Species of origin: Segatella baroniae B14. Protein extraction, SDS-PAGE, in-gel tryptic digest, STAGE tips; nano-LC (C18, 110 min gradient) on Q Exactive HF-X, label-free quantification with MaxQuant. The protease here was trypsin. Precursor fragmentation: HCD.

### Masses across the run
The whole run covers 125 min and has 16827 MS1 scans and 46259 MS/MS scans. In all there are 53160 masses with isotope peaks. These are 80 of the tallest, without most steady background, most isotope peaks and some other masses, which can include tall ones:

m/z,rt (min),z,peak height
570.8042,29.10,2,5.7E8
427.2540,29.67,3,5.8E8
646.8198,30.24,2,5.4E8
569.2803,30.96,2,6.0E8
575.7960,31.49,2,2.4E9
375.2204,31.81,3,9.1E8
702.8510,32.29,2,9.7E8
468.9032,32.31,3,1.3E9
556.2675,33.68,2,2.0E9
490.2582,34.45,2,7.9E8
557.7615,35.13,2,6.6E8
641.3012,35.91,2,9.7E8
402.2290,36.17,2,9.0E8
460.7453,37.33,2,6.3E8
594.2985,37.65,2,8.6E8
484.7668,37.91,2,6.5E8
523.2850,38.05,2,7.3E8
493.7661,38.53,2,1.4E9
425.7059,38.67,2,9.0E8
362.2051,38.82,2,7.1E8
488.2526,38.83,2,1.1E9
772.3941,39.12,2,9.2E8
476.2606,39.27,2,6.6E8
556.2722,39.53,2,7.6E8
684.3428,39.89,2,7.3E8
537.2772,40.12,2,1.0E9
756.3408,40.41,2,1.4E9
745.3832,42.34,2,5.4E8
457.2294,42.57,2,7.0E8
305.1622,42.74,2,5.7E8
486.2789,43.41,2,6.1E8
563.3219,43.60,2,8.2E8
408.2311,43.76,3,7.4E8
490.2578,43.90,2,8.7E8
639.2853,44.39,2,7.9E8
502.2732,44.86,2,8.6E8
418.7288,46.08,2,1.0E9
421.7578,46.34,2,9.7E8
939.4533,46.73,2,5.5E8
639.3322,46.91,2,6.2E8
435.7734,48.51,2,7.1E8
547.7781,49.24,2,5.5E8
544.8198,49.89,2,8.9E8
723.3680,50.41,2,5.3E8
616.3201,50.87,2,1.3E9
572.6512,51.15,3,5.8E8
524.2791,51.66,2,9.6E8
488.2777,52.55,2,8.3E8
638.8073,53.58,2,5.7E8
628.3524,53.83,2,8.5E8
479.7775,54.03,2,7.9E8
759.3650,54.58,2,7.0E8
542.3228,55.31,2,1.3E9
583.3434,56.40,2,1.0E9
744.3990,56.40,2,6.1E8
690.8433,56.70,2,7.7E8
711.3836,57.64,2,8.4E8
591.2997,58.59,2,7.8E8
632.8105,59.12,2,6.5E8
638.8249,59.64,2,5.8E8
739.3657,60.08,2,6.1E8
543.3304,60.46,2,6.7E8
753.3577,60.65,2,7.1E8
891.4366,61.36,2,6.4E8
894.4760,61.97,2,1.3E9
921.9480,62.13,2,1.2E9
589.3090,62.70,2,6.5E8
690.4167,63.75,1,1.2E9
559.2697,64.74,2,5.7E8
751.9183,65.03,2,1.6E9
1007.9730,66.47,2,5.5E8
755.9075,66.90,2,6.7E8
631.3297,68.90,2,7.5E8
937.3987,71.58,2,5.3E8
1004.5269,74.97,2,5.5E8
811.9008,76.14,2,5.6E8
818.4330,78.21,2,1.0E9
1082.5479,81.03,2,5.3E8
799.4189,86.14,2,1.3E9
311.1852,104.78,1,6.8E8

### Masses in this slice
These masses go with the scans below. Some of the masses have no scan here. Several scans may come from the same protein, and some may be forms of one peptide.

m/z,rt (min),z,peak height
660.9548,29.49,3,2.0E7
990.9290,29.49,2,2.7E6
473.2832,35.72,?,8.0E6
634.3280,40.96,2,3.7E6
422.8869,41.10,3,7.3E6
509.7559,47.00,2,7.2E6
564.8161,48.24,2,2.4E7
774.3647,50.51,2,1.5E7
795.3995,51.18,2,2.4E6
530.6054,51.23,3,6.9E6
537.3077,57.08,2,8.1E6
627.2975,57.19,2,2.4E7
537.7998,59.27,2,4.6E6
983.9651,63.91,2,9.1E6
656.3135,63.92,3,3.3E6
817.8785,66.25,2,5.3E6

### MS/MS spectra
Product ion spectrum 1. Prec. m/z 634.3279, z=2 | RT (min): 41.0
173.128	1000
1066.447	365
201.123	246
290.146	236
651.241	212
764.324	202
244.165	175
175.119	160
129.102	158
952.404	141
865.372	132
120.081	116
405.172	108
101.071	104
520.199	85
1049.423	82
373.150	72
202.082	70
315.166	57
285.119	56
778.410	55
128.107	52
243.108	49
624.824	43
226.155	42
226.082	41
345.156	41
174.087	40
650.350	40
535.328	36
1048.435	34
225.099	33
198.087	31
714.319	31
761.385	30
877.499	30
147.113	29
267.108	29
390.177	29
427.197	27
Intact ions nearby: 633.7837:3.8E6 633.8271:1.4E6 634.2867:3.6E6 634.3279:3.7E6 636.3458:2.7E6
First choice: QNFVQDYKPK via the M+1 peak
How sure: 99%
Peak assignments:
147.113: y1
244.165: y2
535.328: y4
650.350: y5
778.410: y6
243.108: b2
390.177: b3
129.102: y1-H2O
226.155: y2-H2O
761.385: y6-NH3
225.099: b2-H2O
226.082: b2-NH3
373.150: b3-NH3
714.319: b6-H2O
101.071: a1
624.824: parent-H2O 2+
120.081: imm(F)

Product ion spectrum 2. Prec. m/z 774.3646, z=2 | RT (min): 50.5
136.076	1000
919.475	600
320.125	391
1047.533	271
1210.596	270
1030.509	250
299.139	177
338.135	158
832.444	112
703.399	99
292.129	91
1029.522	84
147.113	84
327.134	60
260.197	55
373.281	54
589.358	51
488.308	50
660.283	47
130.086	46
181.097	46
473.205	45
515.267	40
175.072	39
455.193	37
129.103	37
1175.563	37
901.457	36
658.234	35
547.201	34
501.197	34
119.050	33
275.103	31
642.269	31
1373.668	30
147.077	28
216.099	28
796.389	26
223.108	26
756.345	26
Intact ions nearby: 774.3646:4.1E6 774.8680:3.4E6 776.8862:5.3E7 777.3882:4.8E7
First choice: SSYYQSENTDLIK
How sure: 99%
Peak assignments:
147.113: y1
260.197: y2
373.281: y3
488.308: y4
589.358: y5
703.399: y6
832.444: y7
919.475: y8
1047.533: y9
1210.596: y10
1373.668: y11
175.072: b2
338.135: b3
501.197: b4
129.103: y1-H2O
130.086: y1-NH3
901.457: y8-H2O
1029.522: y9-H2O
1030.509: y9-NH3
515.267: y9-H2O 2+
320.125: b3-H2O
147.077: a2
473.205: a4
216.099: QS internal
292.129: YQ internal
299.139: YY-CO internal
327.134: YY internal
455.193: YYQ internal
136.076: imm(Y)

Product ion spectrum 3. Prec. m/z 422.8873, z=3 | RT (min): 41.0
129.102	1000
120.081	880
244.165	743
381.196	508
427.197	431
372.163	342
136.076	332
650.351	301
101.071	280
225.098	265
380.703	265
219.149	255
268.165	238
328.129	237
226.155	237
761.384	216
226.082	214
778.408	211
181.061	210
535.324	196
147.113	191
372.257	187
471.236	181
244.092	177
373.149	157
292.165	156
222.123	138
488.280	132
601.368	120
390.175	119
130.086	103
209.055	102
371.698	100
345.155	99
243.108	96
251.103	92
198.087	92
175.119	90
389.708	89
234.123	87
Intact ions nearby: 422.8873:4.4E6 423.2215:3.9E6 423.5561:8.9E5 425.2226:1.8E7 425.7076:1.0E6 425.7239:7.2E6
First choice: QNFVQDYKPK
How sure: 99%
Peak assignments:
147.113: y1
244.165: y2
372.257: y3
535.324: y4
268.165: y4 2+
650.351: y5
778.408: y6
389.708: y6 2+
243.108: b2
390.175: b3
129.102: y1-H2O
130.086: y1-NH3
226.155: y2-H2O
761.384: y6-NH3
380.703: y6-H2O 2+
381.196: y6-NH3 2+
225.098: b2-H2O
226.082: b2-NH3
372.163: b3-H2O
373.149: b3-NH3
471.236: b4-H2O
101.071: a1
244.092: QD internal
292.165: YK internal
120.081: imm(F)
136.076: imm(Y)

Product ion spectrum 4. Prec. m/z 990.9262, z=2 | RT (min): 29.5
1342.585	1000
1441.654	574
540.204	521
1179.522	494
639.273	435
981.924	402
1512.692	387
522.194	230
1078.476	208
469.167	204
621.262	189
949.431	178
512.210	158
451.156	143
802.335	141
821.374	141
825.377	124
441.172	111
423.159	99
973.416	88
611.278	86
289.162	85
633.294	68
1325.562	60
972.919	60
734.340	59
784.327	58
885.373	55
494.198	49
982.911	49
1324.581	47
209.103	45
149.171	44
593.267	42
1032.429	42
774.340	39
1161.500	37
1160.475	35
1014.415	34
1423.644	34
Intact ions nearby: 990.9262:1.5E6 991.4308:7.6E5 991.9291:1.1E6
First choice: ESDHAVYTEQSTSQENR
How sure: 99%
Peak assignments:
289.162: y2
633.294: y5
734.340: y6
821.374: y7
949.431: y8
1078.476: y9
1179.522: y10
1342.585: y11
1441.654: y12
1512.692: y13
825.377: y14 2+
469.167: b4
540.204: b5
639.273: b6
802.335: b7
1032.429: b9
1160.475: b10
1324.581: y11-H2O
1325.562: y11-NH3
1423.644: y12-H2O
451.156: b4-H2O
522.194: b5-H2O
621.262: b6-H2O
784.327: b7-H2O
885.373: b8-H2O
1014.415: b9-H2O
441.172: a4
512.210: a5
611.278: a6
774.340: a7
981.924: parent-H2O 2+
209.103: HA internal

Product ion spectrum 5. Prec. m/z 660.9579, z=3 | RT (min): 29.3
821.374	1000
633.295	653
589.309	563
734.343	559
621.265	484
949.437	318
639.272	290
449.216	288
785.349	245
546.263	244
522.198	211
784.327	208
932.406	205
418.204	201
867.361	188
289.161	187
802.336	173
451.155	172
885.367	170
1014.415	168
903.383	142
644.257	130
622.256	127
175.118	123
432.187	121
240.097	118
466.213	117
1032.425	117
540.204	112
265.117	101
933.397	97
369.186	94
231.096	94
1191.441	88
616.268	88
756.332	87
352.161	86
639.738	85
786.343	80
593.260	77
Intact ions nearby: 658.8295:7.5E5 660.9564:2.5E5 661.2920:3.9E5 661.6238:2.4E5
Same neutral mass as scan 4, at another charge and at about the same time. Recurring here: that scan's b6, b7, b9, y2, y5, y6, y7 and y8.
First choice: ESDHAVYTEQSTSQENR
How sure: 99%
Peak assignments:
175.118: y1
289.161: y2
418.204: y3
546.263: y4
633.295: y5
734.343: y6
821.374: y7
949.437: y8
540.204: b5
639.272: b6
802.336: b7
903.383: b8
1032.425: b9
616.268: y5-NH3
932.406: y8-NH3
466.213: y8-H2O 2+
451.155: b4-H2O
522.198: b5-H2O
621.265: b6-H2O
784.327: b7-H2O
885.367: b8-H2O
1014.415: b9-H2O
231.096: TE internal
265.117: YT internal

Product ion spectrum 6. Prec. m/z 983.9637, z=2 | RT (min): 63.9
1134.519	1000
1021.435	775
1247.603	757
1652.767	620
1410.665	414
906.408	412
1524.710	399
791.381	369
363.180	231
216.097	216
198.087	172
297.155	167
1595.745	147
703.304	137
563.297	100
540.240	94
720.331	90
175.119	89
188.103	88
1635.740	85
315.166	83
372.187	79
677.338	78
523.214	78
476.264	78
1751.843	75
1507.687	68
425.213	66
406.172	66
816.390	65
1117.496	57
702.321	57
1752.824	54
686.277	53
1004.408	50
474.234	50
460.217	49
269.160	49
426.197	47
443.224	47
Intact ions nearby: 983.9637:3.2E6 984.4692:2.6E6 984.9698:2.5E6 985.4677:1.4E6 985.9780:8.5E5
First choice: NTVGANYLLDDNNSIGMR
How sure: 99%
Peak assignments:
175.119: y1
363.180: y3
476.264: y4
563.297: y5
677.338: y6
791.381: y7
906.408: y8
1021.435: y9
1134.519: y10
1247.603: y11
1410.665: y12
1524.710: y13
1595.745: y14
1652.767: y15
1751.843: y16
216.097: b2
315.166: b3
372.187: b4
443.224: b5
720.331: b7
1004.408: y9-NH3
1117.496: y10-NH3
1507.687: y13-NH3
1635.740: y15-NH3
198.087: b2-H2O
297.155: b3-H2O
425.213: b5-H2O
426.197: b5-NH3
540.240: b6-NH3
702.321: b7-H2O
703.304: b7-NH3
816.390: b8-NH3
188.103: a2
406.172: GANY internal

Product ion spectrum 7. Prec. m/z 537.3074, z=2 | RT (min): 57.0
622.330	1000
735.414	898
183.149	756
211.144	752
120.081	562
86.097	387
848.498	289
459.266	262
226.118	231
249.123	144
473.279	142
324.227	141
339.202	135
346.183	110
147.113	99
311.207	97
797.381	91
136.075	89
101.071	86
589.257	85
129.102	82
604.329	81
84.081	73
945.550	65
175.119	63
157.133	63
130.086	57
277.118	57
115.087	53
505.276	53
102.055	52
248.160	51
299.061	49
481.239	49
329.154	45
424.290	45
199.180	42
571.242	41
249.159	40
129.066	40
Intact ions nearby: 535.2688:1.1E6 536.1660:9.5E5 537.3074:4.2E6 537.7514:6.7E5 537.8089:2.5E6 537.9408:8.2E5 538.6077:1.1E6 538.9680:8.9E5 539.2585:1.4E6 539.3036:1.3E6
First choice: GAPLIYINGR
How sure: 99%
Peak assignments:
175.119: y1
346.183: y3
459.266: y4
622.330: y5
735.414: y6
848.498: y7
945.550: y8
473.279: y8 2+
129.066: b2
226.118: b3
339.202: b4
329.154: y3-NH3
101.071: a2
311.207: a4
183.149: PL-CO internal
211.144: PL internal
324.227: PLI internal
86.097: imm(L/I)
136.075: imm(Y)

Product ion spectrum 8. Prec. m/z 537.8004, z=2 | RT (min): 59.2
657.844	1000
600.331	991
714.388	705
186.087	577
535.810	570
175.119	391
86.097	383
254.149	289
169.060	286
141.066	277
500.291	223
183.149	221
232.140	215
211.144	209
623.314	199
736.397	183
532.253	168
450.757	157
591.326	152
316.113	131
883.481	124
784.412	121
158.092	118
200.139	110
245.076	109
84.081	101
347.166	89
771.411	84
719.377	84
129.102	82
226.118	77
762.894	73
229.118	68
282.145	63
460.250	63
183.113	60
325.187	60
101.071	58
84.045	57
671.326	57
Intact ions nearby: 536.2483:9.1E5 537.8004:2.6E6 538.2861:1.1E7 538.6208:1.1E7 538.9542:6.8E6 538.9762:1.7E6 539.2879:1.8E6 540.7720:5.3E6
Compared with scan 7, this peptide measures about 0.99 Da heavier. Shared peaks include scan 7's b3 and y1. Shifted by that mass: scan 7's y3 to 347.166, y4 to 460.250, y5 to 623.314, y6 to 736.397.
First choice: GAPLIYIN(deam)GR
How sure: 99%
Peak assignments:
175.119: y1
232.140: y2
347.166: y3
460.250: y4
623.314: y5
736.397: y6
226.118: b3
158.092: y1-NH3
719.377: y6-NH3
101.071: a2
86.097: imm(L/I)

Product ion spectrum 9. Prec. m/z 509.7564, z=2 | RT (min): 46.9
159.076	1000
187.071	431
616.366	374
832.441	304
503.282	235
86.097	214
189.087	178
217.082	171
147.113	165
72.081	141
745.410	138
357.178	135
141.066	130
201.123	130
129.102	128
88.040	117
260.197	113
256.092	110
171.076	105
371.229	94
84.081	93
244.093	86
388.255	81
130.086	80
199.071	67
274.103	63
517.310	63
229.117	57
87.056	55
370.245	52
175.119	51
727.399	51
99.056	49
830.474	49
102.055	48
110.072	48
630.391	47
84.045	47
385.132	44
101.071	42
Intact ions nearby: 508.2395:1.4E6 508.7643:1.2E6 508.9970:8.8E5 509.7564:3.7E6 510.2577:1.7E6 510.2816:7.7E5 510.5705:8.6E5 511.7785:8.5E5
First choice: DASELDQLK
How sure: 99%
Peak assignments:
147.113: y1
260.197: y2
388.255: y3
503.282: y4
616.366: y5
745.410: y6
832.441: y7
187.071: b2
274.103: b3
129.102: y1-H2O
130.086: y1-NH3
370.245: y3-H2O
371.229: y3-NH3
727.399: y6-H2O
256.092: b3-H2O
385.132: b4-H2O
88.040: a1
159.076: a2
189.087: SE-CO internal
199.071: SE-H2O internal
201.123: LD-CO internal
217.082: SE internal
229.117: LD internal
244.093: DQ internal
357.178: LDQ internal
84.045: imm(E-H2O)
84.081: imm(K-NH3)
86.097: imm(L/I)
101.071: imm(Q)
102.055: imm(E)

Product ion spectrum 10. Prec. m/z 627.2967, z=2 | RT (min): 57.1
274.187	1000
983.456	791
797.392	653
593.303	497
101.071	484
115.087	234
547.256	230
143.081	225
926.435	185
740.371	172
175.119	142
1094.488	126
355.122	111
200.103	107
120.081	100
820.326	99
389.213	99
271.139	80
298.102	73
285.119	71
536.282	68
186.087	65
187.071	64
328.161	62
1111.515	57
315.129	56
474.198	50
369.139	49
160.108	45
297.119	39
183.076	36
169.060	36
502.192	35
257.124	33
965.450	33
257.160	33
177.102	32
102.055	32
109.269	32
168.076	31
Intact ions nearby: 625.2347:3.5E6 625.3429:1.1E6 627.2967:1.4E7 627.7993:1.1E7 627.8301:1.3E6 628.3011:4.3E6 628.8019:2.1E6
First choice: AAQGEGFGFDVR
How sure: 99%
Peak assignments:
175.119: y1
274.187: y2
389.213: y3
536.282: y4
593.303: y5
740.371: y6
797.392: y7
926.435: y8
983.456: y9
1111.515: y10
143.081: b2
271.139: b3
328.161: b4
257.160: y2-NH3
965.450: y9-H2O
1094.488: y10-NH3
547.256: y10-H2O 2+
115.087: a2
169.060: GE-H2O internal
186.087: QG internal
187.071: GE internal
200.103: AQ internal
257.124: AQG internal
297.119: QGE-H2O internal
315.129: QGE internal
101.071: imm(Q)
102.055: imm(E)
120.081: imm(F)

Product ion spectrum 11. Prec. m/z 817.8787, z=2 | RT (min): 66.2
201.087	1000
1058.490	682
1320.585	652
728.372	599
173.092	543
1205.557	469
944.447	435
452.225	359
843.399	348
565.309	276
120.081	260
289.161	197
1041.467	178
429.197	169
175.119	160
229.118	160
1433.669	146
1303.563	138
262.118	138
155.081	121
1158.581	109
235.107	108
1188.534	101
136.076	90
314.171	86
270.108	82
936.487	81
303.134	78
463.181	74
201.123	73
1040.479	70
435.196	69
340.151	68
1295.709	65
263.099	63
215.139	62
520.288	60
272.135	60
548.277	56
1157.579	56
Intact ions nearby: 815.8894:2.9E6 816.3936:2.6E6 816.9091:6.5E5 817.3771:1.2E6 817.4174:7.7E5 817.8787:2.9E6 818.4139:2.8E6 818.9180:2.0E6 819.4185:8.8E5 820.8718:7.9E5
First choice: AEIDFNTDYLYNR via the M+1 peak
How sure: 99%
Peak assignments:
175.119: y1
289.161: y2
452.225: y3
565.309: y4
728.372: y5
843.399: y6
944.447: y7
1058.490: y8
1205.557: y9
1320.585: y10
1433.669: y11
201.087: b2
314.171: b3
429.197: b4
272.135: y2-NH3
435.196: y3-NH3
548.277: y4-NH3
1040.479: y8-H2O
1041.467: y8-NH3
1188.534: y9-NH3
1303.563: y10-NH3
173.092: a2
201.123: ID-CO internal
229.118: ID internal
262.118: FN internal
120.081: imm(F)
136.076: imm(Y)

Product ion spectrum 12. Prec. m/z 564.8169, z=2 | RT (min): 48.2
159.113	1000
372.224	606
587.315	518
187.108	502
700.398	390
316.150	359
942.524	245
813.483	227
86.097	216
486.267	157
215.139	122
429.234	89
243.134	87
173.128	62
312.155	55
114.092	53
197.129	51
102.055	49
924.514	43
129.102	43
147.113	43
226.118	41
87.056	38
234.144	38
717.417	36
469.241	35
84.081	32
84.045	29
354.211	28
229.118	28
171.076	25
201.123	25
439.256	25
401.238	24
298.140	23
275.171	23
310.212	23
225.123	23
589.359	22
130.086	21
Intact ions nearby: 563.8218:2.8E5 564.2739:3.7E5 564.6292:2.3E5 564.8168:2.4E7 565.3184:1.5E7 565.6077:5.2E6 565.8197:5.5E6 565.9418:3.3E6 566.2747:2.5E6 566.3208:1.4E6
First choice: SVELITNPGAK
How sure: 99%
Peak assignments:
147.113: y1
275.171: y3
372.224: y4
486.267: y5
587.315: y6
700.398: y7
813.483: y8
942.524: y9
187.108: b2
316.150: b3
429.234: b4
129.102: y1-H2O
130.086: y1-NH3
201.123: y2-NH3
354.211: y4-H2O
469.241: y5-NH3
924.514: y9-H2O
298.140: b3-H2O
159.113: a2
401.238: a4
197.129: IT-H2O internal
215.139: IT internal
225.123: EL-H2O internal
226.118: PGA internal
229.118: VE internal
243.134: EL internal
84.045: imm(E-H2O)
84.081: imm(K-NH3)
86.097: imm(L/I)
87.056: imm(N)
102.055: imm(E)

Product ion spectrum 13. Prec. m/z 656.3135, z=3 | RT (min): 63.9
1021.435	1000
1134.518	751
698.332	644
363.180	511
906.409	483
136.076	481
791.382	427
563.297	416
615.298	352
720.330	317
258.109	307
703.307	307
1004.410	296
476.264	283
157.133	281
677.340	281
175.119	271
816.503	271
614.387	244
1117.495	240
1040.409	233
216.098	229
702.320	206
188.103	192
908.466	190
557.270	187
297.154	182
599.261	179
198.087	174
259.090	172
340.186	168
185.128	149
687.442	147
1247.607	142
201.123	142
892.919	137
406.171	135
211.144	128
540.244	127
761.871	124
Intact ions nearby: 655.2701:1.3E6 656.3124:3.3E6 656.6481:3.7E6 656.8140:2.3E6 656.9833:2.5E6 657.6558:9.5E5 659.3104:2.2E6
Same neutral mass as scan 6, in a different charge state and at about the same time. The peaks in common include scan 6's y4, y5, y6, y7, y8, y9, y10 and y11.
First choice: NTVGANYLLDDNNSIGMR
How sure: 99%
Peak assignments:
175.119: y1
363.180: y3
476.264: y4
563.297: y5
677.340: y6
791.382: y7
906.409: y8
1021.435: y9
1134.518: y10
1247.607: y11
216.098: b2
557.270: b6
720.330: b7
1004.410: y9-NH3
1117.495: y10-NH3
615.298: y11-H2O 2+
198.087: b2-H2O
297.154: b3-H2O
540.244: b6-NH3
702.320: b7-H2O
703.307: b7-NH3
188.103: a2
201.123: TV internal
406.171: GANY internal
136.076: imm(Y)

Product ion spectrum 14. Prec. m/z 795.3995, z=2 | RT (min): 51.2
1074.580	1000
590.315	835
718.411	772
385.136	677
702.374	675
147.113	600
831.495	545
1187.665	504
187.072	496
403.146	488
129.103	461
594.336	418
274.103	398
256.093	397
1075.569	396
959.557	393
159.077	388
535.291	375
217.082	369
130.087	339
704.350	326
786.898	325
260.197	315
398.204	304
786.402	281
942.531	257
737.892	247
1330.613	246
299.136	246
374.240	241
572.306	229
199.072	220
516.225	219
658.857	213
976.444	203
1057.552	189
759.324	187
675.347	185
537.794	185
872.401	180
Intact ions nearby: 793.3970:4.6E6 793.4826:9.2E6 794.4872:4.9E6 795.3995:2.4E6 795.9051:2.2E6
Against scan 9, the neutral mass is about 571.29 Da heavier. Recurring here: that scan's b2, b3, y1 and y2. Moved by the same mass: that scan's y3 to 959.557 (y8 here), y4 to 1074.580 (y9 here), y5 to 1187.665 (y10 here).
First choice: DASELDQLKSENIK
How sure: 90%
Peak assignments:
147.113: y1
260.197: y2
374.240: y3
590.315: y5
718.411: y6
831.495: y7
959.557: y8
1074.580: y9
537.794: y9 2+
1187.665: y10
594.336: y10 2+
658.857: y11 2+
702.374: y12 2+
737.892: y13 2+
187.072: b2
274.103: b3
403.146: b4
759.324: b7
872.401: b8
1330.613: b12
129.103: y1-H2O
130.087: y1-NH3
572.306: y5-H2O
942.531: y8-NH3
1057.552: y9-NH3
256.093: b3-H2O
385.136: b4-H2O
159.077: a2
786.402: parent-H2O 2+
786.898: parent-NH3 2+
199.072: SE-H2O internal
217.082: SE internal

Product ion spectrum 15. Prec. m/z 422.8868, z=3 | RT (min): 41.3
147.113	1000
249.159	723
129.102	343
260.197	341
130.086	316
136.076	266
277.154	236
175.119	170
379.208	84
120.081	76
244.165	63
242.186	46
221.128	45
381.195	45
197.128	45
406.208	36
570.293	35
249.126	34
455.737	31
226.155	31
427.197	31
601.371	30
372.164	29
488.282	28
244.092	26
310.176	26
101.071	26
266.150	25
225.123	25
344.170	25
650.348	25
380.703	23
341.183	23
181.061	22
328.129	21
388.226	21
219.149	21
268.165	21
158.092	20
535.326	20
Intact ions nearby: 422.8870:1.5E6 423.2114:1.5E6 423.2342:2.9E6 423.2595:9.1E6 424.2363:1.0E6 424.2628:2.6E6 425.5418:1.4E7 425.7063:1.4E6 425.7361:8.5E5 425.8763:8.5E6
Same precursor as scan 3 and at about the same time. The peaks in common include scan 3's y1, y2, y4, y4 2+ and y5.
First choice: QNFVQDYKPK
How sure: 90%
Peak assignments:
147.113: y1
244.165: y2
535.326: y4
268.165: y4 2+
650.348: y5
129.102: y1-H2O
130.086: y1-NH3
226.155: y2-H2O
380.703: y6-H2O 2+
381.195: y6-NH3 2+
372.164: b3-H2O
101.071: a1
244.092: QD internal
120.081: imm(F)
136.076: imm(Y)

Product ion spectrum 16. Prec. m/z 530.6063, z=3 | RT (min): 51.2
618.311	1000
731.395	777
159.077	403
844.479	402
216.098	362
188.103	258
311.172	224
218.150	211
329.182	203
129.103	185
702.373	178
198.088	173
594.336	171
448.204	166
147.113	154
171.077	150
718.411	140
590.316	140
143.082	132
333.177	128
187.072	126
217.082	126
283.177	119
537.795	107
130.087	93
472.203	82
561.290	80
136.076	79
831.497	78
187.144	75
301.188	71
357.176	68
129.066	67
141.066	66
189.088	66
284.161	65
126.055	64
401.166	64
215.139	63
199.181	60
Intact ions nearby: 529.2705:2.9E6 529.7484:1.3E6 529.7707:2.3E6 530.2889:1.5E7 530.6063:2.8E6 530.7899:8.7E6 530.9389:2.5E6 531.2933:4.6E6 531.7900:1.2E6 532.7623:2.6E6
Same neutral mass as scan 14, at another charge and at about the same time. Shared peaks include scan 14's b2, y1, y5, y6, y7, y9 2+, y10 2+ and y12 2+.
First choice: DASELDQLKSENIK
How sure: 99%
Peak assignments:
147.113: y1
590.316: y5
718.411: y6
831.497: y7
537.795: y9 2+
594.336: y10 2+
702.373: y12 2+
187.072: b2
129.103: y1-H2O
130.087: y1-NH3
159.077: a2
357.176: LDQ internal
Probably co-isolated: NTLIGIDDAK, charge 2, m/z 530.29; its peaks: b2 216.098, y2 218.150, b3 329.182, y3 333.177, y4 448.204, y5 561.290, y6 618.311, y7 731.395, y8 844.479

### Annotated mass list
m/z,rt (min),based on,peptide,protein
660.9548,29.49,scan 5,ESDHAVYTEQSTSQENR,Outer membrane protein beta-barrel domain-containing protein (D8DZ73)
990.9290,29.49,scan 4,ESDHAVYTEQSTSQENR,Outer membrane protein beta-barrel domain-containing protein (D8DZ73)
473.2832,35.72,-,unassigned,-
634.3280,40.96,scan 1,QNFVQDYKPK via the M+1 peak,Outer membrane protein beta-barrel domain-containing protein (D8DZ73)
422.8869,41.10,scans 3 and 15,QNFVQDYKPK,Outer membrane protein beta-barrel domain-containing protein (D8DZ73)
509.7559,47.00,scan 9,DASELDQLK,Outer membrane protein beta-barrel domain-containing protein (D8DZ73)
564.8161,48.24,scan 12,SVELITNPGAK,Outer membrane protein beta-barrel domain-containing protein (D8DZ73)
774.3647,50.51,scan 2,SSYYQSENTDLIK,Outer membrane protein beta-barrel domain-containing protein (D8DZ73)
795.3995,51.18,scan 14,DASELDQLKSENIK,Outer membrane protein beta-barrel domain-containing protein (D8DZ73)
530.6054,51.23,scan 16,DASELDQLKSENIK,Outer membrane protein beta-barrel domain-containing protein (D8DZ73)
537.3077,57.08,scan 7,GAPLIYINGR,Outer membrane protein beta-barrel domain-containing protein (D8DZ73)
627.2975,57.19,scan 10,AAQGEGFGFDVR,Outer membrane protein beta-barrel domain-containing protein (D8DZ73)
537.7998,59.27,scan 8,GAPLIYIN(deam)GR,Outer membrane protein beta-barrel domain-containing protein (D8DZ73)
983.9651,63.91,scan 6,NTVGANYLLDDNNSIGMR,Outer membrane protein beta-barrel domain-containing protein (D8DZ73)
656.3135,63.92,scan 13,NTVGANYLLDDNNSIGMR,Outer membrane protein beta-barrel domain-containing protein (D8DZ73)
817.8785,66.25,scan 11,AEIDFNTDYLYNR via the M+1 peak,Outer membrane protein beta-barrel domain-containing protein (D8DZ73)

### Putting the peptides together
- Scans 1, 2, 3, 4, 5, 6, 7, 8, 9, 10, 11, 12, 13, 14, 15 and 16: 10 peptides of Outer membrane protein beta-barrel domain-containing protein (PBR_2786, D8DZ73, Segatella baroniae). These scans cover residues 230-239, 243-267, 282-306, 348-357, 363-380 and 436-465 of its 839 residues.